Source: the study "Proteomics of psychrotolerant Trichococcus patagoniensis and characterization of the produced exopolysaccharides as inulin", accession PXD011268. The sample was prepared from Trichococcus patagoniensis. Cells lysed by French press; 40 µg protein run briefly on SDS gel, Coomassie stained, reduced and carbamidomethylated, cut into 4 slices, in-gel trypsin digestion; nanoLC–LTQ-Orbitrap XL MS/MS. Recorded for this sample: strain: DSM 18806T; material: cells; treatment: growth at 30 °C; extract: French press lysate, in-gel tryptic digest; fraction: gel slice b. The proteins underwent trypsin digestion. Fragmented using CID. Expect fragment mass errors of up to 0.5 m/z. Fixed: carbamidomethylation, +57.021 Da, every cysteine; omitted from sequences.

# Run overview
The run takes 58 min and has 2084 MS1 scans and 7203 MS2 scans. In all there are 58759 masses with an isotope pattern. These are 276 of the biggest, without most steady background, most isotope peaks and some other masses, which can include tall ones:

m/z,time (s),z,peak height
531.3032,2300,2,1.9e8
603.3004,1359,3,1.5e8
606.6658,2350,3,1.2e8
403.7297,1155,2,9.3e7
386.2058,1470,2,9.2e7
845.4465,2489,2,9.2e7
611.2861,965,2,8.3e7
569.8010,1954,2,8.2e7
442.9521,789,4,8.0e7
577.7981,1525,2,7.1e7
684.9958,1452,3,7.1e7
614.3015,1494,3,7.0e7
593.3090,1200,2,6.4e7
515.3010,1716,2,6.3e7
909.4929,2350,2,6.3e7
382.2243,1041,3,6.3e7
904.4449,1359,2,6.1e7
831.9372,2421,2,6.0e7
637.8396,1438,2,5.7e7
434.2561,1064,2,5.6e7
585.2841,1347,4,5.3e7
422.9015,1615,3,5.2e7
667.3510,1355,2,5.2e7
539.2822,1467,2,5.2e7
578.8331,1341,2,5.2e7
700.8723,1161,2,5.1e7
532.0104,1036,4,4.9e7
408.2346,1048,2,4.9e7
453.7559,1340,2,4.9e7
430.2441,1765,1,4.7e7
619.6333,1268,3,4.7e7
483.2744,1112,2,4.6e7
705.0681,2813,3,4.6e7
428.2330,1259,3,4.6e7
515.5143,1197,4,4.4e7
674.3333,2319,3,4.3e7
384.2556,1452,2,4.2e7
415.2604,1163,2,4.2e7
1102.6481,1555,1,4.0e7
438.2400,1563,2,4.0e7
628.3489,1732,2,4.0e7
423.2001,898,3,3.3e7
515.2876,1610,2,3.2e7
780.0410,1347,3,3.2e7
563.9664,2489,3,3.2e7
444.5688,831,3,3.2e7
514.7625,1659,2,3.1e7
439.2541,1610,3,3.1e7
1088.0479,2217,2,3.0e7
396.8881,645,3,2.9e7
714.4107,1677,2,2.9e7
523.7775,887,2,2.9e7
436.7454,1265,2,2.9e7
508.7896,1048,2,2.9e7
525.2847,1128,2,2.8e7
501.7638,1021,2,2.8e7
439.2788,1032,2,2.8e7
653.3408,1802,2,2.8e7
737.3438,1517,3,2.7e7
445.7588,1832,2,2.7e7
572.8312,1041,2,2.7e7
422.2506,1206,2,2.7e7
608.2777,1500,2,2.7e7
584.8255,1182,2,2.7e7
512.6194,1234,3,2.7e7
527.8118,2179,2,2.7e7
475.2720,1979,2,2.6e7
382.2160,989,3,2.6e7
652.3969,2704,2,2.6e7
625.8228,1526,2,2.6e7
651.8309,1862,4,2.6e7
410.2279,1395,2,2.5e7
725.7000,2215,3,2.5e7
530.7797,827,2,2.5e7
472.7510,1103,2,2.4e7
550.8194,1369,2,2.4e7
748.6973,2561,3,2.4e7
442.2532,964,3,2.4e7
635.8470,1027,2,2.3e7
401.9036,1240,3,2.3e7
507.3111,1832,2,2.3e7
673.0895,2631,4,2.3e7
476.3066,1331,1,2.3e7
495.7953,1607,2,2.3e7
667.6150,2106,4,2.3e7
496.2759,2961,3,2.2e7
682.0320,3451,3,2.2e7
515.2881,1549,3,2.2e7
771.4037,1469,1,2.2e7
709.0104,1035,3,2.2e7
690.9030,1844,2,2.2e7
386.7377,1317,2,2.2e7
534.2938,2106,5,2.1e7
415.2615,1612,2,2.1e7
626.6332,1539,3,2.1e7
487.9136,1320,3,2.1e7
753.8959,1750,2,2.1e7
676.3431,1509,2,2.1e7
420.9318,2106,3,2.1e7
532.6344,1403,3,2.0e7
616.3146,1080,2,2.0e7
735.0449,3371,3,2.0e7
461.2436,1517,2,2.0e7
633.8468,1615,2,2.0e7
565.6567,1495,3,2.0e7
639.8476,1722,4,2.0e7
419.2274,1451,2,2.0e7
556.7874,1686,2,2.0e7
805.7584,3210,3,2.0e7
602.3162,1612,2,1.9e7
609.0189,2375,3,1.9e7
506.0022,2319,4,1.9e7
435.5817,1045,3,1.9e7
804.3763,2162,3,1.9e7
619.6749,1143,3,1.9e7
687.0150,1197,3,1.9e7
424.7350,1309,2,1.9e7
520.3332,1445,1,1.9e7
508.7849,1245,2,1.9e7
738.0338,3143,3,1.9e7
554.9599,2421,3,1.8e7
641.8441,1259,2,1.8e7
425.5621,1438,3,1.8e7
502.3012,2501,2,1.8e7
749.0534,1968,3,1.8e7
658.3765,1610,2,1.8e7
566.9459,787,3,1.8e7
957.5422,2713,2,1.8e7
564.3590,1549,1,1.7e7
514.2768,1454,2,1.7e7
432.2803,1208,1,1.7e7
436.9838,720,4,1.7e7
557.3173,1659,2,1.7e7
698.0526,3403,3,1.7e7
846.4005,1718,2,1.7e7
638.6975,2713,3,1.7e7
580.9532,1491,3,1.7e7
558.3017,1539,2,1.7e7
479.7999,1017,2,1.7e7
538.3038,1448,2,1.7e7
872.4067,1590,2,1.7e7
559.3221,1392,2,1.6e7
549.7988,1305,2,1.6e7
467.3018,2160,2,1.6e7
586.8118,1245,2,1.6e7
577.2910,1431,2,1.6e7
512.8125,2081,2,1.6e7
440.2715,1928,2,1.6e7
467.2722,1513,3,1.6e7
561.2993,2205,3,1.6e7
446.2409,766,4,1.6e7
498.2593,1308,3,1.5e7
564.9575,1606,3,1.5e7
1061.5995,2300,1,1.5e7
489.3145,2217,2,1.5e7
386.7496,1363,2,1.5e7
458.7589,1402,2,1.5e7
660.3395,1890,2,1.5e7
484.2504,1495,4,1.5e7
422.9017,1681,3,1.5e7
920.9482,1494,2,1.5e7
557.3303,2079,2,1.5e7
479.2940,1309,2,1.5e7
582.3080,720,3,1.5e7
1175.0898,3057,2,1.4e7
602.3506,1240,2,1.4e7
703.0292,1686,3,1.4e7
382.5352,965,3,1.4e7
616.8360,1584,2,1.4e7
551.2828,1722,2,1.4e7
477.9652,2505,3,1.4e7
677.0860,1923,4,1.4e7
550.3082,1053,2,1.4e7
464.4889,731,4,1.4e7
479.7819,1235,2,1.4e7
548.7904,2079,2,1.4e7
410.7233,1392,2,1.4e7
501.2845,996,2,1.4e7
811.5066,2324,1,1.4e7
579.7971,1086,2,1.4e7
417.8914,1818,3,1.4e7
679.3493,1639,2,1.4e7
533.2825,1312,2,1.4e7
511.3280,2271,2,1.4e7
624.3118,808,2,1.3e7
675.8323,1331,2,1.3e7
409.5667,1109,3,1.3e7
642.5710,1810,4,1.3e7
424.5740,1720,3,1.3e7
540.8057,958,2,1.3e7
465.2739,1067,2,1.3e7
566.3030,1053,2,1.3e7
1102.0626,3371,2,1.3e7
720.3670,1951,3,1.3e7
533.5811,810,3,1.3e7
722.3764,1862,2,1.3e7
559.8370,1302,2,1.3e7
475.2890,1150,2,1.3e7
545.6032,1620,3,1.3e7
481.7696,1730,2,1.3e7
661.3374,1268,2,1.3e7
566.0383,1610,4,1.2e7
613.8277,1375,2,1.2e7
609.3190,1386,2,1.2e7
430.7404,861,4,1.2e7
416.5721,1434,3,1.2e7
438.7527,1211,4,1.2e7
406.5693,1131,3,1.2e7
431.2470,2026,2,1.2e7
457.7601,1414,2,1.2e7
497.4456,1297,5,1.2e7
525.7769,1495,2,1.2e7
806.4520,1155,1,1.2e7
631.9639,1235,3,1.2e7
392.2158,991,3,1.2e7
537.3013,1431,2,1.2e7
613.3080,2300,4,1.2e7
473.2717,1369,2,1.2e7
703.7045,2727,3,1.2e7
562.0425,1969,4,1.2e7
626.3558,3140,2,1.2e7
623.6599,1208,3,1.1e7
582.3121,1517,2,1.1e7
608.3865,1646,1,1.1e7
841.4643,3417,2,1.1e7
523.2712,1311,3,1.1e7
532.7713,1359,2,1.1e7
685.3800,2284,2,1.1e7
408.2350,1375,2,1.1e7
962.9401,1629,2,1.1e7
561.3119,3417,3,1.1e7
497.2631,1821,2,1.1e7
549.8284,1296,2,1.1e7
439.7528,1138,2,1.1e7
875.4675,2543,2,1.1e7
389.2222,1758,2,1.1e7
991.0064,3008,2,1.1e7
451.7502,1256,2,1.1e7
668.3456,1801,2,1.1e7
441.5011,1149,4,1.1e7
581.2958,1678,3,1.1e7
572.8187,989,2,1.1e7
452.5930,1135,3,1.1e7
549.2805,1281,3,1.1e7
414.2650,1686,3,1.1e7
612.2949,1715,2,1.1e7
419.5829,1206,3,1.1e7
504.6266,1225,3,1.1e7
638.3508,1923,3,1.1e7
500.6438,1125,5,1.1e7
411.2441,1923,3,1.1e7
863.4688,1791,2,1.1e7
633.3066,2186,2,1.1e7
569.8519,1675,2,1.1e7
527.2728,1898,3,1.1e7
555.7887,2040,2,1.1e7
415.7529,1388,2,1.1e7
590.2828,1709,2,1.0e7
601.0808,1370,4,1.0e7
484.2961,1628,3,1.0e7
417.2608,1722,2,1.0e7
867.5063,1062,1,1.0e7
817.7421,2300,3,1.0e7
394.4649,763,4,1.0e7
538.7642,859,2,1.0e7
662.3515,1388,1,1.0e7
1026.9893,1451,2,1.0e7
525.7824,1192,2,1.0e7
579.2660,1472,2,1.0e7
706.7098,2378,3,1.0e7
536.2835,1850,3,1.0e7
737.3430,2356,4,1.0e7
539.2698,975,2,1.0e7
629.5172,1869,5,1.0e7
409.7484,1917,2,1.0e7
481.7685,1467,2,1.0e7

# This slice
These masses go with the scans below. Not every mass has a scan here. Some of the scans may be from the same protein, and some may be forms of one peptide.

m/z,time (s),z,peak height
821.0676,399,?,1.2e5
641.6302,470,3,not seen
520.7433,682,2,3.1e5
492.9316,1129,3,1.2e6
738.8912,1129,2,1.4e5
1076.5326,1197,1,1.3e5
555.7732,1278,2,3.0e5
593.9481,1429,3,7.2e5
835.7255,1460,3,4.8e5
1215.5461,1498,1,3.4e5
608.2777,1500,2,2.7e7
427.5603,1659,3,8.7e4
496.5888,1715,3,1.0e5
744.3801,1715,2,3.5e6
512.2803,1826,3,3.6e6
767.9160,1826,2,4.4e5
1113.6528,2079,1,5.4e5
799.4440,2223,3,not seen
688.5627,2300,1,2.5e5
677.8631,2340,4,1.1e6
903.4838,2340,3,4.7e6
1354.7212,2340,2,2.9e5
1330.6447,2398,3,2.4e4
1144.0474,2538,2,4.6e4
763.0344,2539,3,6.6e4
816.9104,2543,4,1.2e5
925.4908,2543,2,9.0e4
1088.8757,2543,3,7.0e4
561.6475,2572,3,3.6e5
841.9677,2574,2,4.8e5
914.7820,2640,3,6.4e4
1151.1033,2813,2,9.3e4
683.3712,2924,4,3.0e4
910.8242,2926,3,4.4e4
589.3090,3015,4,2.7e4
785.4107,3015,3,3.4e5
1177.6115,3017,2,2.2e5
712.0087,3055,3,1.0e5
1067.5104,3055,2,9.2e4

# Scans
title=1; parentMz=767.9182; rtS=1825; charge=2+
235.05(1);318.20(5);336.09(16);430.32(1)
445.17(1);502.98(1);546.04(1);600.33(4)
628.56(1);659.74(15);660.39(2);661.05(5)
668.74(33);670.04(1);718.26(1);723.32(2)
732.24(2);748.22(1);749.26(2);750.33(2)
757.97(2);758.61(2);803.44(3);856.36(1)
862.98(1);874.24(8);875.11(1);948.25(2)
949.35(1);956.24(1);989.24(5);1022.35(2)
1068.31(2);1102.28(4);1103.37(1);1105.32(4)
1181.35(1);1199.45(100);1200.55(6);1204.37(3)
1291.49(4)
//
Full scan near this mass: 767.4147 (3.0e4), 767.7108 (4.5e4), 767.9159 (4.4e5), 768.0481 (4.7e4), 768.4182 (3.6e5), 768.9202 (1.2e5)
Peak labels:
874.24	y8
989.24	y9
1102.28	y10
1199.45	y11
600.33	y11(2+)
668.74	y12(2+)
336.09	b3
661.05	b6
732.24	b7
1105.32	b10
1204.37	b11
1291.49	b12
659.74	y12-18(2+)
758.61	p-18(2+)
875.11	y8 M+1
1103.37	y10 M+1
1200.55	y11 M+1
What it could be:
1. VVHPLDAPFEVSPK, near certain

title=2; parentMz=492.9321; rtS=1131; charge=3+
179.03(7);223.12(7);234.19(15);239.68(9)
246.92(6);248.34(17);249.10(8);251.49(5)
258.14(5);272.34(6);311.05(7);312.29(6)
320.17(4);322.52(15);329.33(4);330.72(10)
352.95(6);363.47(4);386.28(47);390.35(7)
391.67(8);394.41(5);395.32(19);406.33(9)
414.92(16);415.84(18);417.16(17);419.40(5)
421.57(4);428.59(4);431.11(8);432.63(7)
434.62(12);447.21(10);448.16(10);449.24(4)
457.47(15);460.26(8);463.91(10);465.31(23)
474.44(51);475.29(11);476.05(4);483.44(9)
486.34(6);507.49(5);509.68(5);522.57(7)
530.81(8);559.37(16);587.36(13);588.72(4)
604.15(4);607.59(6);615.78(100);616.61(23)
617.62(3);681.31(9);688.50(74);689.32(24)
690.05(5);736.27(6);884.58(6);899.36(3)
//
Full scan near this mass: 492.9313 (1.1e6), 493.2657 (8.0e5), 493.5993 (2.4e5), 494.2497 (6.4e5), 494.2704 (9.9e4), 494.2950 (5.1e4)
Peak labels:
330.72	y5(2+)
395.32	y6(2+)
559.37	y9(2+)
615.78	y10(2+)
688.50	b6
587.36	b10(2+)
417.16	y3 or b4
What it could be:
1. VFIGRDEKDLER, near certain

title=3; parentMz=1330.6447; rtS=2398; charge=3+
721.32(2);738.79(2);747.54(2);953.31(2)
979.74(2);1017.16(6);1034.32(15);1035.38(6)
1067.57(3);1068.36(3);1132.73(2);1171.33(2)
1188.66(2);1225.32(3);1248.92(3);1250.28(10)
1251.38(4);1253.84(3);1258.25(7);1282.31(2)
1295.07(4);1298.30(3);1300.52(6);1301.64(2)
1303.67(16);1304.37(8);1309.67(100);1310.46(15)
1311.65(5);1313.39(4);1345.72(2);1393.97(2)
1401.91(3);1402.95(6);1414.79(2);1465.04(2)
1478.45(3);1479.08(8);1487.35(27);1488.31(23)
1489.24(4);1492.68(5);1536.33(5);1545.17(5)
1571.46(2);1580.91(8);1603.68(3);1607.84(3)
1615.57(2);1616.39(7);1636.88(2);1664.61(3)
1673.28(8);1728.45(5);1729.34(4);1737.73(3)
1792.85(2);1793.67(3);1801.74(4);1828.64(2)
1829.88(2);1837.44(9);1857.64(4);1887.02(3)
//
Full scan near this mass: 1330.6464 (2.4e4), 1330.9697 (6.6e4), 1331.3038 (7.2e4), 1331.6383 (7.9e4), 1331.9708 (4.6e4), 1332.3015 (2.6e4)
Peak labels:
721.32	y7
1034.32	y10
1250.28	y12
1492.68	y14
1188.66	y21(2+)
1345.72	y24(2+)
1487.35	y27(2+)
1615.57	y30(2+)
1017.16	b10
1300.52	b13
1479.08	b27(2+)
1035.38	y10 M+1
1251.38	y12 M+1
1301.64	b13 M+1
What it could be:
1. M[Oxidation]AVAEQNAADGLLGKEIEYISYDNKSEPSESTSVATR, very likely

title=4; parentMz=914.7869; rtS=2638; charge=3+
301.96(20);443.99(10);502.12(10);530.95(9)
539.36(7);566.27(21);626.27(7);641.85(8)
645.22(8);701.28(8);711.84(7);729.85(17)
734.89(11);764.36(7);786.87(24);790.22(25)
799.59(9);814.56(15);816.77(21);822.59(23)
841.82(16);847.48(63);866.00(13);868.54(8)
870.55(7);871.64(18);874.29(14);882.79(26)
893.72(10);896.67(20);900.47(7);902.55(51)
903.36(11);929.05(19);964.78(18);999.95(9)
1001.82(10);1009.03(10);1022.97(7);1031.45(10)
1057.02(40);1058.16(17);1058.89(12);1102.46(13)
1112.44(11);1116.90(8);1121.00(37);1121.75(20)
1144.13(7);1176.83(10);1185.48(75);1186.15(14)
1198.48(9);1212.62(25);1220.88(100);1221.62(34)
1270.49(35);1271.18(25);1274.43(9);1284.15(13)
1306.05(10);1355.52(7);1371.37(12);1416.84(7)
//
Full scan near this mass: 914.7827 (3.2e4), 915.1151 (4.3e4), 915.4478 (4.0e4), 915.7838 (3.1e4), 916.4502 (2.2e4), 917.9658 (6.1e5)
Peak labels:
626.27	y5
902.55	y7
1031.45	y8
701.28	y11(2+)
729.85	y12(2+)
786.87	y13(2+)
871.64	y15(2+)
929.05	y16(2+)
964.78	y17(2+)
999.95	y18(2+)
1057.02	y19(2+)
1121.00	y20(2+)
1185.48	y21(2+)
1220.88	y22(2+)
814.56	y22(3+)
1270.49	y23(2+)
1306.05	y24(2+)
301.96	b3
502.12	b5
1058.89	b20(2+)
1102.46	b21(2+)
847.48	y23(3+) or b17-18(2+)
903.36	y7 M+1
What it could be:
1. MAVAEQNAADGLLGKEIEYISYDNK, near certain

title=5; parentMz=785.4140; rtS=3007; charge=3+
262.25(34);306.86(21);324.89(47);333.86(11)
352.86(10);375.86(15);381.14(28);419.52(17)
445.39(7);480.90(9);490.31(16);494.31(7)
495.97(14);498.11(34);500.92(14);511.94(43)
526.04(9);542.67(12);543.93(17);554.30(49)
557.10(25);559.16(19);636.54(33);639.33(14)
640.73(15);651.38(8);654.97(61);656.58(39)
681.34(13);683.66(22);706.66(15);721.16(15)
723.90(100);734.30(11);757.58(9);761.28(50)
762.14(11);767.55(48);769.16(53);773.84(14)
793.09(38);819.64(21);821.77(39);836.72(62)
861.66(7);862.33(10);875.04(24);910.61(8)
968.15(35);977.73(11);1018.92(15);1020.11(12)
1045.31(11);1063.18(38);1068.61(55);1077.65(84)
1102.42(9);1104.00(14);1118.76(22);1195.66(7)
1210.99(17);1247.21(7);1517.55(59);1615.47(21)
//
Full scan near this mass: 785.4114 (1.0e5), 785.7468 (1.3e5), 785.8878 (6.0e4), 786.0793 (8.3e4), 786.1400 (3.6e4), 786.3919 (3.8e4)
Peak labels:
381.14	y3
1045.31	y9
723.90	y14(2+)
836.72	y16(2+)
977.73	y19(2+)
1077.65	y21(2+)
498.11	b5
490.31	b10(2+)
554.30	b12(2+)
What it could be:
1. ISVTPIALIAGASDDTDYVAYAK, very likely

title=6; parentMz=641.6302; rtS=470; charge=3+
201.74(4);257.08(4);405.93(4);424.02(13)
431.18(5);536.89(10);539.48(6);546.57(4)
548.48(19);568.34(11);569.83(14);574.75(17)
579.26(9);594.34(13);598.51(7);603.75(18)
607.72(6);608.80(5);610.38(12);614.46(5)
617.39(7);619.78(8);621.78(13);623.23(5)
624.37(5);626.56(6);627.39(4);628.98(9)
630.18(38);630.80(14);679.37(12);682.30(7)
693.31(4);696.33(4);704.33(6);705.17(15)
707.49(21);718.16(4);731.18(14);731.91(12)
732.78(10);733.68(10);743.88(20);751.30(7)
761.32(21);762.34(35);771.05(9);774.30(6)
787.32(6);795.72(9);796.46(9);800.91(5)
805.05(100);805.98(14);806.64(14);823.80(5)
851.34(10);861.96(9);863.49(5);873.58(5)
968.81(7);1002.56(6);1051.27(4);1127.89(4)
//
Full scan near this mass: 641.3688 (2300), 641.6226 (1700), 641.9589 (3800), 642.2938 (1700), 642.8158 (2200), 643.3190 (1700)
Peak labels: no assignments
What it could be: no confident match

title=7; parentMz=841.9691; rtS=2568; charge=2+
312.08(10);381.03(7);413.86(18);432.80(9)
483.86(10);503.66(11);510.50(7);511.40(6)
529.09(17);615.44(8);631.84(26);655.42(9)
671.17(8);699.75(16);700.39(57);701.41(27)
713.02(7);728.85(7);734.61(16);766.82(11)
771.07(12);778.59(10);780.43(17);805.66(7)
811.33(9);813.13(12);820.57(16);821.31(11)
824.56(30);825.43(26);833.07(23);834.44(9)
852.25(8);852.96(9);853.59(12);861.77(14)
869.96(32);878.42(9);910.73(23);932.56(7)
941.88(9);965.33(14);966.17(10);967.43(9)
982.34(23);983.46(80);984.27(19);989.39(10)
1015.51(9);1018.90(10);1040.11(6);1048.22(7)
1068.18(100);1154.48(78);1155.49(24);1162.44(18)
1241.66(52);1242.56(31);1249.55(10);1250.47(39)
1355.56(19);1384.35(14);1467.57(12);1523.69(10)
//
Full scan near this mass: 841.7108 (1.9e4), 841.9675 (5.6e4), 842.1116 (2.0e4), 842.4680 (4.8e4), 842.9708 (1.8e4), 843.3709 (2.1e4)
Peak labels:
700.39	y7
813.13	y8
1154.48	y11
1241.66	y12
1467.57	y14
734.61	y14(2+)
529.09	b5
983.46	b9
1250.47	b12
312.08	b3-17
852.25	b8-18
965.33	b9-18
833.07	p-18(2+)
701.41	y7 M+1
966.17	b9-18 M+1
984.27	b9 M+1
1155.49	y11 M+1
1242.56	y12 M+1
What it could be:
1. TNLISPMIIGPIGNSR, very likely

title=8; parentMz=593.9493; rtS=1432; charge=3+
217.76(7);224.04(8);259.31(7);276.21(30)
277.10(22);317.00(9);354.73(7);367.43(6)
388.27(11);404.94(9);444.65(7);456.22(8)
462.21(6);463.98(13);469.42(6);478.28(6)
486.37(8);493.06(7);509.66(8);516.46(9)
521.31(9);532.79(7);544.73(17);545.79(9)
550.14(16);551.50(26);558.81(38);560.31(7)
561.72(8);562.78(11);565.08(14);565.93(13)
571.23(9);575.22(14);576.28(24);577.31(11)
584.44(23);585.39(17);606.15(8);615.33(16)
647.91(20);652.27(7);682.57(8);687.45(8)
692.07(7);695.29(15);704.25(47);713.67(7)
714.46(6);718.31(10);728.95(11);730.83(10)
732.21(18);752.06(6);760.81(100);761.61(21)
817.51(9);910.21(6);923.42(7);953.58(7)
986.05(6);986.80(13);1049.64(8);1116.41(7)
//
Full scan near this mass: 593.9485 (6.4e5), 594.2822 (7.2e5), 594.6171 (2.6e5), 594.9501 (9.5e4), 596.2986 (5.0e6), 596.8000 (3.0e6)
Peak labels:
388.27	y4
551.50	y5
276.21	y5(2+)
562.78	y10(2+)
1116.41	b10
558.81	b10(2+)
615.33	b11(2+)
What it could be:
1. YGNLHASDEEIYAAAR, likely

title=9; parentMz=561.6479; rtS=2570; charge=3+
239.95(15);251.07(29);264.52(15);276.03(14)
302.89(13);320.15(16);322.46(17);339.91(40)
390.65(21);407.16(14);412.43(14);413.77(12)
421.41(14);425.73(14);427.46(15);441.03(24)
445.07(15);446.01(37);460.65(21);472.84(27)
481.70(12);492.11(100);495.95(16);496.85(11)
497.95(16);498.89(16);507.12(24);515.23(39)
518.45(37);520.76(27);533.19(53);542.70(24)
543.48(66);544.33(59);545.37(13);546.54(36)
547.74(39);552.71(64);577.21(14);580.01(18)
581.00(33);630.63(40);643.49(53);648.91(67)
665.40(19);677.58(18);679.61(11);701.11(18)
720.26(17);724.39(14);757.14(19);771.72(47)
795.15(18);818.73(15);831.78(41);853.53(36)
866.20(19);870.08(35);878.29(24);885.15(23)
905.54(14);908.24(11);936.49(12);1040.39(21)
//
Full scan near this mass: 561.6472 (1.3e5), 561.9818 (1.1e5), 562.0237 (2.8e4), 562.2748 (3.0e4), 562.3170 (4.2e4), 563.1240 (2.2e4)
Peak labels:
546.54	y5
643.49	y6
322.46	y6(2+)
What it could be:
1. TNLISPMIIGPIGNSR, very likely

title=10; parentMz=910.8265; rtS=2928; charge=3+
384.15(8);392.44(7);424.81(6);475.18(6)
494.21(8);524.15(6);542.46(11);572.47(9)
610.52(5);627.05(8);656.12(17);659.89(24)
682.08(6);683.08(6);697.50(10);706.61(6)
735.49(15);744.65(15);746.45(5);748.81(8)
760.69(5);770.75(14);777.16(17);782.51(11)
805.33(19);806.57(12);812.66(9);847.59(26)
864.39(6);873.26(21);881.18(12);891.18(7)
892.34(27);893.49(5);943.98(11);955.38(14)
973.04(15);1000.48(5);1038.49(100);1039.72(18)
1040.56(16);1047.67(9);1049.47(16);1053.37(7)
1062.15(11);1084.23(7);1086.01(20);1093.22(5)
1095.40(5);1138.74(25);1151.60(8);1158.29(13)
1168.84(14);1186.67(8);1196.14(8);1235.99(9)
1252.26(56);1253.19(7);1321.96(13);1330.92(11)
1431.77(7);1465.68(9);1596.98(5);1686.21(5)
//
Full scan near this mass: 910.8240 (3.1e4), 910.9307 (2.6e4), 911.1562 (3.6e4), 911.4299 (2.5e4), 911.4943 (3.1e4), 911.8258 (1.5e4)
Peak labels:
805.33	y8
892.34	y9
1151.60	y11
748.81	y14(2+)
1038.49	y20(2+)
1095.40	y21(2+)
1138.74	y22(2+)
1196.14	y23(2+)
1252.26	y24(2+)
873.26	y25(3+)
542.46	b5
1086.01	y21-18(2+)
524.15	b5-18
659.89	b13-18(2+)
1047.67	b20-18(2+) or b10-18
893.49	y9 M+1
What it could be:
1. ILIDSIPEALAVTDKVCSSVNIGSTK, very likely

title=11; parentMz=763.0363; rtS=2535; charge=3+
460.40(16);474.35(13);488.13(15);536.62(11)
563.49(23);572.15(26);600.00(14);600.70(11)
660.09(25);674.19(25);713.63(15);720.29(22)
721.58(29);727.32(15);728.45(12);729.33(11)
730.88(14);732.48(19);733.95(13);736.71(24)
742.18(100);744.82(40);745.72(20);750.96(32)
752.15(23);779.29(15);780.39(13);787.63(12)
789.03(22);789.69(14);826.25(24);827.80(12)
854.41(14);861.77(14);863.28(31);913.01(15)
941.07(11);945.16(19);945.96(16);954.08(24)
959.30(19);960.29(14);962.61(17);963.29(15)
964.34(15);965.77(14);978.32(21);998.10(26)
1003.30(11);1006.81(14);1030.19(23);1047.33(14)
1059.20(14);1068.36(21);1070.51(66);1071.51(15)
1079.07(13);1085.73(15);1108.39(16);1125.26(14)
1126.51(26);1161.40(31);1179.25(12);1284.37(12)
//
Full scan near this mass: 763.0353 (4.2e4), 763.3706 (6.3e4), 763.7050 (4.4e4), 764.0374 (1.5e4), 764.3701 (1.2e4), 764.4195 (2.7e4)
Peak labels:
963.29	y9
1126.51	y10
1059.20	y21(2+)
1161.40	b13
742.18	b16(2+)
What it could be:
1. LGGNFELSGGASAYGTLMDEGIK, very likely

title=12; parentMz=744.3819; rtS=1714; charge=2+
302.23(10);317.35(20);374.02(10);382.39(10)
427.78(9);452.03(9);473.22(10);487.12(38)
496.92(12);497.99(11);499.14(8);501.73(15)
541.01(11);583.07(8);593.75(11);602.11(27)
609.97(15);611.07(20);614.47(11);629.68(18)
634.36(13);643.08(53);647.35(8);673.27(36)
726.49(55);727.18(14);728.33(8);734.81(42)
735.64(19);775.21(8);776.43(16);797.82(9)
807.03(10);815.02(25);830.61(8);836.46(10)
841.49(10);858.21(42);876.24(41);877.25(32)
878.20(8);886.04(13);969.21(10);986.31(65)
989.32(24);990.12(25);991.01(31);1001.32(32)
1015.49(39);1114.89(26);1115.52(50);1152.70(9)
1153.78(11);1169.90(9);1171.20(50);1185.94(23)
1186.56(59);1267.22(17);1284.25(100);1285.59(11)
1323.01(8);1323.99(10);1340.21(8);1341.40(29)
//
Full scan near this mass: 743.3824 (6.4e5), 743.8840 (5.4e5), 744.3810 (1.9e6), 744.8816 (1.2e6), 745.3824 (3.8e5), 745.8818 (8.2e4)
Peak labels:
487.12	y5
602.11	y6
673.27	y7
858.21	y9
986.31	y10
1115.52	y11
1186.56	y12
593.75	y12(2+)
1285.59	y13
643.08	y13(2+)
815.02	b8
886.04	b9
1001.32	b10
1171.20	b12
1284.25	b13
1341.40	b14
969.21	y10-17
727.18	b7-17 or y8-17
What it could be:
1. MAVAEQNAADGLLGK, near certain

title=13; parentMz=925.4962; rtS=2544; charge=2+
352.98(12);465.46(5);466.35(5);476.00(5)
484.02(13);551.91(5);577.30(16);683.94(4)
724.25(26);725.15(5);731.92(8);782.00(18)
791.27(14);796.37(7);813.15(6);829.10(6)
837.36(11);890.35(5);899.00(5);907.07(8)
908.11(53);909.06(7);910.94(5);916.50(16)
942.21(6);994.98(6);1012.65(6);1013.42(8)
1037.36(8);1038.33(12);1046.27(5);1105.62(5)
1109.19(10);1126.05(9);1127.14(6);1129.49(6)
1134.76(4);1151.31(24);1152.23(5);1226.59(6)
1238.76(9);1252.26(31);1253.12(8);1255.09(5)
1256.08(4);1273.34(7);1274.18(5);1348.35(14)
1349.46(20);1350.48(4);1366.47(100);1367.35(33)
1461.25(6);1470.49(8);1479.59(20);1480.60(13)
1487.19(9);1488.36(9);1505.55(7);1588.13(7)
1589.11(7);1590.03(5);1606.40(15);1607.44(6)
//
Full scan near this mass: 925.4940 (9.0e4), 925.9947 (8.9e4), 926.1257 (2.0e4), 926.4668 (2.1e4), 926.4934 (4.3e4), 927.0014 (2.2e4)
Peak labels:
476.00	y4
577.30	y5
724.25	y6
837.36	y7
908.11	y8
1037.36	y9
1151.31	y10
1252.26	y11
1366.47	y12
1479.59	y13
791.27	y14(2+)
484.02	b5
813.15	b8
942.21	b9
1013.42	b10
1273.34	b12
1505.55	b14
1606.40	b15
890.35	y8-18
1348.35	y12-18
1349.46	y12-17
352.98	b4-18
796.37	b8-17
916.50	p-18(2+)
725.15	y6 M+1
909.06	y8 M+1
1152.23	y10 M+1
1253.12	y11 M+1
1274.18	b12 M+1
1350.48	y12-17 M+1
1367.35	y12 M+1
1480.60	y13 M+1
1607.44	b15 M+1
What it could be:
1. LGVTINTNEALFTMTPK, near certain

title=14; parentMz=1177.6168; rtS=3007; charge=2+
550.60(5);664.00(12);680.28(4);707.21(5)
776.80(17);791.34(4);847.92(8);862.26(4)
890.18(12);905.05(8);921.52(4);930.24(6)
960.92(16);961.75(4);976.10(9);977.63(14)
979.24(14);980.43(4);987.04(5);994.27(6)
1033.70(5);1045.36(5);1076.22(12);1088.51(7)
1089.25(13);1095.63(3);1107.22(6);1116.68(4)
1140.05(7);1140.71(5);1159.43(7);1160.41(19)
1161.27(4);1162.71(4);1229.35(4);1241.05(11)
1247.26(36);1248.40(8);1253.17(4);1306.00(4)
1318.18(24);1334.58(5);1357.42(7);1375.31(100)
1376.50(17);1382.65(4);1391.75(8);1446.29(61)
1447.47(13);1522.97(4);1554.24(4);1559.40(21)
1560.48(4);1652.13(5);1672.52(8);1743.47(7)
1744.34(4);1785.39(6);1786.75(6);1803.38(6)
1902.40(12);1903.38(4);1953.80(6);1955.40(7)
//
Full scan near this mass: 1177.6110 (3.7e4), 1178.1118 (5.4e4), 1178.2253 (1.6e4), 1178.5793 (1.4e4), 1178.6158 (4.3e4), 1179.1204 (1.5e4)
Peak labels:
930.24	y8
1045.36	y9
1160.41	y10
1247.26	y11
1318.18	y12
1375.31	y13
1446.29	y14
1559.40	y15
1672.52	y16
1743.47	y17
1953.80	y19
977.63	y19(2+)
979.24	b10
1107.22	b12
1229.35	y11-18
1357.42	y13-18
664.00	b7-18
890.18	b9-18
1089.25	b12-18
980.43	b10 M+1
1161.27	y10 M+1
1248.40	y11 M+1
1376.50	y13 M+1
1447.47	y14 M+1
1560.48	y15 M+1
1744.34	y17 M+1
What it could be:
1. ISVTPIALIAGASDDTDYVAYAK, near certain

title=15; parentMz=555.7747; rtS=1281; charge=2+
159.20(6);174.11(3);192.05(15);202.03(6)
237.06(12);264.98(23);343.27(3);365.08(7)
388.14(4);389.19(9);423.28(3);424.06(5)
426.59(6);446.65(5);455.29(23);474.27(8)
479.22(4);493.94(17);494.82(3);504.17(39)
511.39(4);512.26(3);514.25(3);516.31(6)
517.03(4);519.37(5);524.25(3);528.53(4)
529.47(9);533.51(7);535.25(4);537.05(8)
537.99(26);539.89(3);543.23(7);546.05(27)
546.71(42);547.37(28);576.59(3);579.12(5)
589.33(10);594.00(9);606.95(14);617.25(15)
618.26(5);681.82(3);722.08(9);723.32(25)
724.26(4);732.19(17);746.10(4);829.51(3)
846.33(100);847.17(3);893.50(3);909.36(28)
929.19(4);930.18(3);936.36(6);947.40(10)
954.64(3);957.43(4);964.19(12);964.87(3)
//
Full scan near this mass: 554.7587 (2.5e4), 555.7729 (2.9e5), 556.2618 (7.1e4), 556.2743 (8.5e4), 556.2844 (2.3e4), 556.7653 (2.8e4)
Peak labels:
389.19	y3
504.17	y4
617.25	y5
732.19	y6
846.33	y7
947.40	y8
474.27	y8(2+)
264.98	b2
493.94	b4
722.08	b6
936.36	b8
237.06	a2
579.12	a5
546.71	p-18(2+)
494.82	b4 M+1
618.26	y5 M+1
847.17	y7 M+1
What it could be:
1. YTNDIDTLR, near certain

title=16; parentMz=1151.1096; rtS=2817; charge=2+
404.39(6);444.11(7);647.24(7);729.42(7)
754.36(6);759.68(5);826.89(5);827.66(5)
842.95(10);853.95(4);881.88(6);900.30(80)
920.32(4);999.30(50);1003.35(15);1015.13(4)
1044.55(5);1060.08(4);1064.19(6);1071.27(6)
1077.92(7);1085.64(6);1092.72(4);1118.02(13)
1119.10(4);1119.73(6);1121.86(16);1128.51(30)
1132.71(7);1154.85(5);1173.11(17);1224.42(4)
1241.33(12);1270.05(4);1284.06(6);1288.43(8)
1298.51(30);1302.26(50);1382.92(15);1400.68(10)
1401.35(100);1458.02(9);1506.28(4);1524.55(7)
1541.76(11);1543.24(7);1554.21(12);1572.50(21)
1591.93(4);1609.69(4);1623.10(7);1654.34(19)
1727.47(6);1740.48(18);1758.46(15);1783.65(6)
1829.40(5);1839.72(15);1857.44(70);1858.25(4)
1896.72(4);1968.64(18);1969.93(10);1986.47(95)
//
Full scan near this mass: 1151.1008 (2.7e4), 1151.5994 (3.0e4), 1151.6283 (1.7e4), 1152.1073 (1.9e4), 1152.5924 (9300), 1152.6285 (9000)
Peak labels:
444.11	y4
729.42	y7
900.30	y9
999.30	y10
1128.51	y11
1241.33	y12
1298.51	y13
1541.76	y15
1783.65	y17
1896.72	y18
647.24	b6
1003.35	b9
1302.26	b12
1401.35	b13
1572.50	b15
1758.46	b17
1224.42	y12-17
1524.55	y15-17
1740.48	b17-18
1839.72	b18-18
1968.64	b19-18
1969.93	b19-17
What it could be:
1. SAFVIELQDGLEVGNSVVEPAK, near certain

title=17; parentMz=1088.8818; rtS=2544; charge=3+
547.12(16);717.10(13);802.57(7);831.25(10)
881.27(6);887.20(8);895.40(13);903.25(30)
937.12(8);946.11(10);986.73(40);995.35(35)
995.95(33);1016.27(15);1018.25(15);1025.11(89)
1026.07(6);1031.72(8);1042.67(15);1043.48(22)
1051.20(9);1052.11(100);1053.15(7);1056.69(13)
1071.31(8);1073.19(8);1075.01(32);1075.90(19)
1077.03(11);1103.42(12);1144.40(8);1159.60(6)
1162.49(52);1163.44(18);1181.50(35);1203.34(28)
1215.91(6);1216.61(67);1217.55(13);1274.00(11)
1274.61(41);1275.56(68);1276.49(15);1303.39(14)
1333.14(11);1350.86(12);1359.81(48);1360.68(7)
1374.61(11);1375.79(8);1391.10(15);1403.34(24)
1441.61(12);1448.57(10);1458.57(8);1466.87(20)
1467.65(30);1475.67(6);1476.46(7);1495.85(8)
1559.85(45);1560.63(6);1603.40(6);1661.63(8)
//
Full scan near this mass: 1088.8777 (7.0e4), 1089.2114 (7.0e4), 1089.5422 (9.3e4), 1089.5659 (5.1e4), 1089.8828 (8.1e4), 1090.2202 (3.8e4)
Peak labels:
547.12	y5
717.10	y7
903.25	y9
1018.25	y10
1162.49	y12
1275.56	y13
1374.61	y14
1475.67	y15
1025.11	y20(2+)
1159.60	y22(2+)
1203.34	y23(2+)
1333.14	y25(2+)
1391.10	y26(2+)
1448.57	y27(2+)
1051.20	y30(3+)
1103.42	b10
1216.61	b11
1441.61	b13
1661.63	b15
831.25	b15(2+)
895.40	b16(2+)
946.11	b17(2+)
995.35	b18(2+)
1052.11	b19(2+)
1181.50	b22(2+)
1274.61	b24(2+)
1303.39	b25(2+)
1359.81	b26(2+)
1403.34	b27(2+)
1467.65	b28(2+)
1495.85	b29(2+)
1559.85	b30(2+)
1144.40	y12-18
937.12	b17-18(2+)
986.73	b18-18(2+)
1350.86	b26-18(2+)
1043.48	b19-17(2+) or b19-18(2+)
1163.44	y12 M+1
1217.55	b11 M+1
1276.49	y13 M+1
1375.79	y14 M+1
What it could be:
1. LANADDFISRLPQGYQTVISGDGEGLSQGQK, near certain

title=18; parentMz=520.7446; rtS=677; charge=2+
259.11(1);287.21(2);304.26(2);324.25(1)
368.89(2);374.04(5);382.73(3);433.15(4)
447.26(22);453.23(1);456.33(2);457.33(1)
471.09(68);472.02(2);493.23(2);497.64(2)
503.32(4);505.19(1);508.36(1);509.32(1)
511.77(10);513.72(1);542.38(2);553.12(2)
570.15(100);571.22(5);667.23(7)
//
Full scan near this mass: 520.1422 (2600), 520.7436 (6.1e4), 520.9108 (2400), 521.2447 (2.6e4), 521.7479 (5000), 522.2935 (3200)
Peak labels:
374.04	y3
471.09	y4
433.15	b3
570.15	b4
667.23	b5
382.73	b6(2+)
447.26	y7(2+) or b7(2+)
511.77	p-18(2+)
472.02	y4 M+1
571.22	b4 M+1
What it could be:
1. FREHPPEE, near certain

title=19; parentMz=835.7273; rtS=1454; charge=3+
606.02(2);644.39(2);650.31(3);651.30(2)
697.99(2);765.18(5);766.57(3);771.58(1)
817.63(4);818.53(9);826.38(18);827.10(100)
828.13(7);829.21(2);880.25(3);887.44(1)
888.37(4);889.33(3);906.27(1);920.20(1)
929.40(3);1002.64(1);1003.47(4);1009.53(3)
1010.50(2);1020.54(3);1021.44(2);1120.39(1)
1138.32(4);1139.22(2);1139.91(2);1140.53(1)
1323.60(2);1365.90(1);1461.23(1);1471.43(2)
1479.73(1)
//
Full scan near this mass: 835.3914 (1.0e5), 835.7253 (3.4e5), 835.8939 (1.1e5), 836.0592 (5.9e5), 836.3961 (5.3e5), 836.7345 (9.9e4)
Peak labels:
929.40	y17(2+)
What it could be:
1. EIEYISYDNKSEPSESTSVATR, toss-up

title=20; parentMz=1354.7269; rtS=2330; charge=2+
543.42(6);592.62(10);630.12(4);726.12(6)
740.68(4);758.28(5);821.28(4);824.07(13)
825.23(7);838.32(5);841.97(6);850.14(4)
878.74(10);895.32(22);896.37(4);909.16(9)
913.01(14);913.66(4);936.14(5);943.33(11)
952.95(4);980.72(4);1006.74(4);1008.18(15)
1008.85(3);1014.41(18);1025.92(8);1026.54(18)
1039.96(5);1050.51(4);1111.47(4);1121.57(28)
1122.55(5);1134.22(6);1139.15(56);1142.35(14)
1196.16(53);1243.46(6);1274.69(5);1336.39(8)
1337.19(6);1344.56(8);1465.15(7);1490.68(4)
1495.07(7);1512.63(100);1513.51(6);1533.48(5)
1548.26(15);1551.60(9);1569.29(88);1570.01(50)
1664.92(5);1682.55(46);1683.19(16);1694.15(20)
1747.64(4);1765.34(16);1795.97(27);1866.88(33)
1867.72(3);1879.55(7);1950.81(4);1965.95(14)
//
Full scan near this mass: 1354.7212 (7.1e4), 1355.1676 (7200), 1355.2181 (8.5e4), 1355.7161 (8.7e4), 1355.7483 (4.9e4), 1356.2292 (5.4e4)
Peak labels:
543.42	y5
630.12	y6
758.28	y7
943.33	y9
1014.41	y10
1142.35	y12
1243.46	y13
1344.56	y14
1512.63	y16
1570.01	y17
1682.55	y18
841.97	y18(2+)
1795.97	y19
1866.88	y20
1965.95	y21
1026.54	b10
1950.81	b21
1551.60	y17-18
1664.92	y18-18
726.12	b7-17
824.07	b8-18
895.32	b9-18
1008.18	b10-18
1121.57	b11-18
1111.47	a11
1513.51	y16 M+1
1867.72	y20 M+1
What it could be:
1. LATEDNVVAILGPATTGAANAQSPAVTR, near certain

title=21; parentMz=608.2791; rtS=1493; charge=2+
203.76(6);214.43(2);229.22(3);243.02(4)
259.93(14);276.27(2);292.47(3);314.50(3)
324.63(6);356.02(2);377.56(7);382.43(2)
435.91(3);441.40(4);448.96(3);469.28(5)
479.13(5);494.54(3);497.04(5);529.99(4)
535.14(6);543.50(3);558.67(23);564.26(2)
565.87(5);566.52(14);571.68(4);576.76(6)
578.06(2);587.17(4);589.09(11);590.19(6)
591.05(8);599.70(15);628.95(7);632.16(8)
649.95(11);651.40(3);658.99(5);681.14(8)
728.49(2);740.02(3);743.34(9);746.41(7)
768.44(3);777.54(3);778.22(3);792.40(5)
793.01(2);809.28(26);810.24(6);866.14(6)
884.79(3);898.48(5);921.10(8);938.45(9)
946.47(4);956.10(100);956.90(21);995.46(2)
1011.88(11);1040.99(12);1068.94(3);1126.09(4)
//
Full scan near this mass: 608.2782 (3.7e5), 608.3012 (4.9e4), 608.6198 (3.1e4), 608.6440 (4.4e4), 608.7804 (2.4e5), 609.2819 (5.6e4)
Peak labels:
479.13	y4
681.14	y6
809.28	y7
956.10	y8
558.67	y9(2+)
259.93	b2
535.14	b4
649.95	b5
632.16	b5-18
866.14	b7-18
810.24	y7 M+1
956.90	y8 M+1
What it could be:
1. VCFQDSFQGK, near certain

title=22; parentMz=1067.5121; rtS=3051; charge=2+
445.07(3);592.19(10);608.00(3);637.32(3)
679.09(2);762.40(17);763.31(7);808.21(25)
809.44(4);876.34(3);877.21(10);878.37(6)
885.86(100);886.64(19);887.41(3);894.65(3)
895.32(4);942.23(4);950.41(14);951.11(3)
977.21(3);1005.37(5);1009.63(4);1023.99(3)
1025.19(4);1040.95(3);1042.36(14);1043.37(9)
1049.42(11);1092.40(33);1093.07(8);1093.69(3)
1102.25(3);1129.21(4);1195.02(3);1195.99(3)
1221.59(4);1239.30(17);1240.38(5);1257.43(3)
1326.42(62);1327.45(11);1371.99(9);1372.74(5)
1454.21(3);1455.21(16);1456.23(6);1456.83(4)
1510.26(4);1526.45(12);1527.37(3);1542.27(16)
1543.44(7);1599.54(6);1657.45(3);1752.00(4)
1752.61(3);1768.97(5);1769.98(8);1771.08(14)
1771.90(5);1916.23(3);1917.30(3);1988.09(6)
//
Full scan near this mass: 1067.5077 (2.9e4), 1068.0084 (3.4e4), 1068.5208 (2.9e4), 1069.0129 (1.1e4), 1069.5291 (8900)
Peak labels:
592.19	y6
762.40	y8
1005.37	y10
1092.40	y11
1326.42	y13
1526.45	y15
885.86	y17(2+)
950.41	y18(2+)
608.00	b5
679.09	b6
808.21	b7
895.32	b8
1042.36	b9
1129.21	b10
1257.43	b11
1542.27	b14
1599.54	b15
1221.59	y12-18
877.21	y9 or b8-18
1239.30	b11-18 or y12
763.31	y8 M+1
1043.37	b9 M+1
1327.45	y13 M+1
1527.37	y15 M+1
1543.44	b14 M+1
What it could be:
1. YAEPFAESFSQDGLGGLFAK, near certain

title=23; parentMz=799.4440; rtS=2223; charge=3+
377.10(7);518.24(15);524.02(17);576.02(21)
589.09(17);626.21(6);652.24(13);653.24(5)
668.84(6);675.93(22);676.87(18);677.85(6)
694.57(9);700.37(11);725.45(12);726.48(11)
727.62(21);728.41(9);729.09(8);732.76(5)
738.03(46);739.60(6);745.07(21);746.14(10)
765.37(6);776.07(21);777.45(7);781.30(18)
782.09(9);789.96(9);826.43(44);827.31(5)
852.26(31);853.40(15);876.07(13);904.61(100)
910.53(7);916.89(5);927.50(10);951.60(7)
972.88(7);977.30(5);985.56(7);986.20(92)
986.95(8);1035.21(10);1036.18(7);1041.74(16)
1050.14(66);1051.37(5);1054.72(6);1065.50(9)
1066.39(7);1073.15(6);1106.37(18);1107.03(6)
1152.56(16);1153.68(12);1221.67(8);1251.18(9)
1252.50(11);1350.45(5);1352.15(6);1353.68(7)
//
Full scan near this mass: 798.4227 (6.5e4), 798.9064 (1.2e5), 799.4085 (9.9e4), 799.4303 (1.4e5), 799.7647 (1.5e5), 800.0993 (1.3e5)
Peak labels:
576.02	y11(2+)
626.21	y12(2+)
675.93	y13(2+)
725.45	y14(2+)
826.43	y16(2+)
876.07	y17(2+)
904.61	y18(2+)
986.20	y19(2+)
1050.14	y20(2+)
700.37	y20(3+)
738.03	y21(3+)
524.02	b10(2+)
910.53	b17-18(2+)
776.07	y15(2+) or y22(3+)
What it could be:
1. ALIQYGVTTVVTDPHEIANVAGK, very likely

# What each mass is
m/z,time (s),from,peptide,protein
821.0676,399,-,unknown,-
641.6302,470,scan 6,unknown,-
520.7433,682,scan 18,FREHPPEE,D-aspartate ligase (A0A2T5IR18)
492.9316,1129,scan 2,VFIGRDEKDLER,D-aspartate ligase (A0A2T5IR18)
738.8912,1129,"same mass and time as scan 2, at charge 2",VFIGRDEKDLER,D-aspartate ligase (A0A2T5IR18)
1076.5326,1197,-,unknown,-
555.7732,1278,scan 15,YTNDIDTLR,ATP-binding cassette subfamily B protein (A0A2T5IPP5)
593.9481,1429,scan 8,YGNLHASDEEIYAAAR (uncertain),"ATP-binding cassette subfamily B protein (A0A2T5IPP5), if the peptide is right"
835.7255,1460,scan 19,EIEYISYDNKSEPSESTSVATR (uncertain),"Amino acid/amide ABC transporter substrate-binding protein (HAAT family) (A0A2T5IMD8), if the peptide is right"
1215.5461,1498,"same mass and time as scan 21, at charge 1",VCFQDSFQGK,Amino acid/amide ABC transporter substrate-binding protein (HAAT family) (A0A2T5IMD8)
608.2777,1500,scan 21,VCFQDSFQGK,Amino acid/amide ABC transporter substrate-binding protein (HAAT family) (A0A2T5IMD8)
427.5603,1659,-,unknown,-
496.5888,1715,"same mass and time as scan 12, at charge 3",MAVAEQNAADGLLGK,Amino acid/amide ABC transporter substrate-binding protein (HAAT family) (A0A2T5IMD8)
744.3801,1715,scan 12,MAVAEQNAADGLLGK,Amino acid/amide ABC transporter substrate-binding protein (HAAT family) (A0A2T5IMD8)
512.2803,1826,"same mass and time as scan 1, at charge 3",VVHPLDAPFEVSPK,D-aspartate ligase (A0A2T5IR18)
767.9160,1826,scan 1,VVHPLDAPFEVSPK,D-aspartate ligase (A0A2T5IR18)
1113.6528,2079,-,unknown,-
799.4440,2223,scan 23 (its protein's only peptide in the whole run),ALIQYGVTTVVTDPHEIANVAGK,ade (rests on one peptide)
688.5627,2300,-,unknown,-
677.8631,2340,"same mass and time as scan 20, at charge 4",LATEDNVVAILGPATTGAANAQSPAVTR,Amino acid/amide ABC transporter substrate-binding protein (HAAT family) (A0A2T5IMD8)
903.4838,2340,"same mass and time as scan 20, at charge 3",LATEDNVVAILGPATTGAANAQSPAVTR,Amino acid/amide ABC transporter substrate-binding protein (HAAT family) (A0A2T5IMD8)
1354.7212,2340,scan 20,LATEDNVVAILGPATTGAANAQSPAVTR,Amino acid/amide ABC transporter substrate-binding protein (HAAT family) (A0A2T5IMD8)
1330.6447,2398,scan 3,M[Oxidation]AVAEQNAADGLLGKEIEYISYDNKSEPSESTSVATR,Amino acid/amide ABC transporter substrate-binding protein (HAAT family) (A0A2T5IMD8)
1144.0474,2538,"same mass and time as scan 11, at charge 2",LGGNFELSGGASAYGTLMDEGIK,Amino acid/amide ABC transporter substrate-binding protein (HAAT family) (A0A2T5IMD8)
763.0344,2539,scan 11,LGGNFELSGGASAYGTLMDEGIK,Amino acid/amide ABC transporter substrate-binding protein (HAAT family) (A0A2T5IMD8)
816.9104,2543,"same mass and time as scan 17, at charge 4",LANADDFISRLPQGYQTVISGDGEGLSQGQK,ATP-binding cassette subfamily B protein (A0A2T5IPP5)
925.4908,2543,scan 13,LGVTINTNEALFTMTPK,D-aspartate ligase (A0A2T5IR18)
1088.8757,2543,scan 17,LANADDFISRLPQGYQTVISGDGEGLSQGQK,ATP-binding cassette subfamily B protein (A0A2T5IPP5)
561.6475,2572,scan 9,TNLISPMIIGPIGNSR,D-aspartate ligase (A0A2T5IR18)
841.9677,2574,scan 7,TNLISPMIIGPIGNSR,D-aspartate ligase (A0A2T5IR18)
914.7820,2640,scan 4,MAVAEQNAADGLLGKEIEYISYDNK,Amino acid/amide ABC transporter substrate-binding protein (HAAT family) (A0A2T5IMD8)
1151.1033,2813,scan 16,SAFVIELQDGLEVGNSVVEPAK,Amino acid/amide ABC transporter substrate-binding protein (HAAT family) (A0A2T5IMD8)
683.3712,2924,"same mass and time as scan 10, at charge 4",ILIDSIPEALAVTDKVCSSVNIGSTK,UPF0210 protein C8U37_111108 (A0A2T5IJL5)
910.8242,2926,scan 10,ILIDSIPEALAVTDKVCSSVNIGSTK,UPF0210 protein C8U37_111108 (A0A2T5IJL5)
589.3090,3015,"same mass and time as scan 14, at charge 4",ISVTPIALIAGASDDTDYVAYAK,UPF0210 protein C8U37_111108 (A0A2T5IJL5)
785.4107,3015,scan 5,ISVTPIALIAGASDDTDYVAYAK,UPF0210 protein C8U37_111108 (A0A2T5IJL5)
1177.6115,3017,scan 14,ISVTPIALIAGASDDTDYVAYAK,UPF0210 protein C8U37_111108 (A0A2T5IJL5)
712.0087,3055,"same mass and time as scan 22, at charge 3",YAEPFAESFSQDGLGGLFAK,Putative aminopeptidase FrvX (A0A2T5IQY4)
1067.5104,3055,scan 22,YAEPFAESFSQDGLGGLFAK,Putative aminopeptidase FrvX (A0A2T5IQY4)

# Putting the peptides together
- Scans 1, 2, 7, 9, 13 and 18: 5 peptides of D-aspartate ligase (C8U37_101106, A0A2T5IR18). These scans cover residues 36-51, 177-188, 328-344, 369-382 and 398-405 of its 405 residues.
- Scans 3, 4, 11, 12, 16, 20 and 21: 7 peptides of Amino acid/amide ABC transporter substrate-binding protein (HAAT family) (C8U37_106109, A0A2T5IMD8). These scans cover residues 32-119, 148-157 and 361-382 of its 382 residues. Scan 19 may belong here too.
- Scans 5, 10 and 14: 2 peptides of UPF0210 protein C8U37_111108 (C8U37_111108, A0A2T5IJL5). These scans cover residues 76-98 and 129-154 of its 452 residues.
- Scans 15 and 17: 2 peptides of ATP-binding cassette subfamily B protein (C8U37_103190, A0A2T5IPP5). These scans cover residues 140-148 and 501-531 of its 628 residues. Scan 8 may belong here too.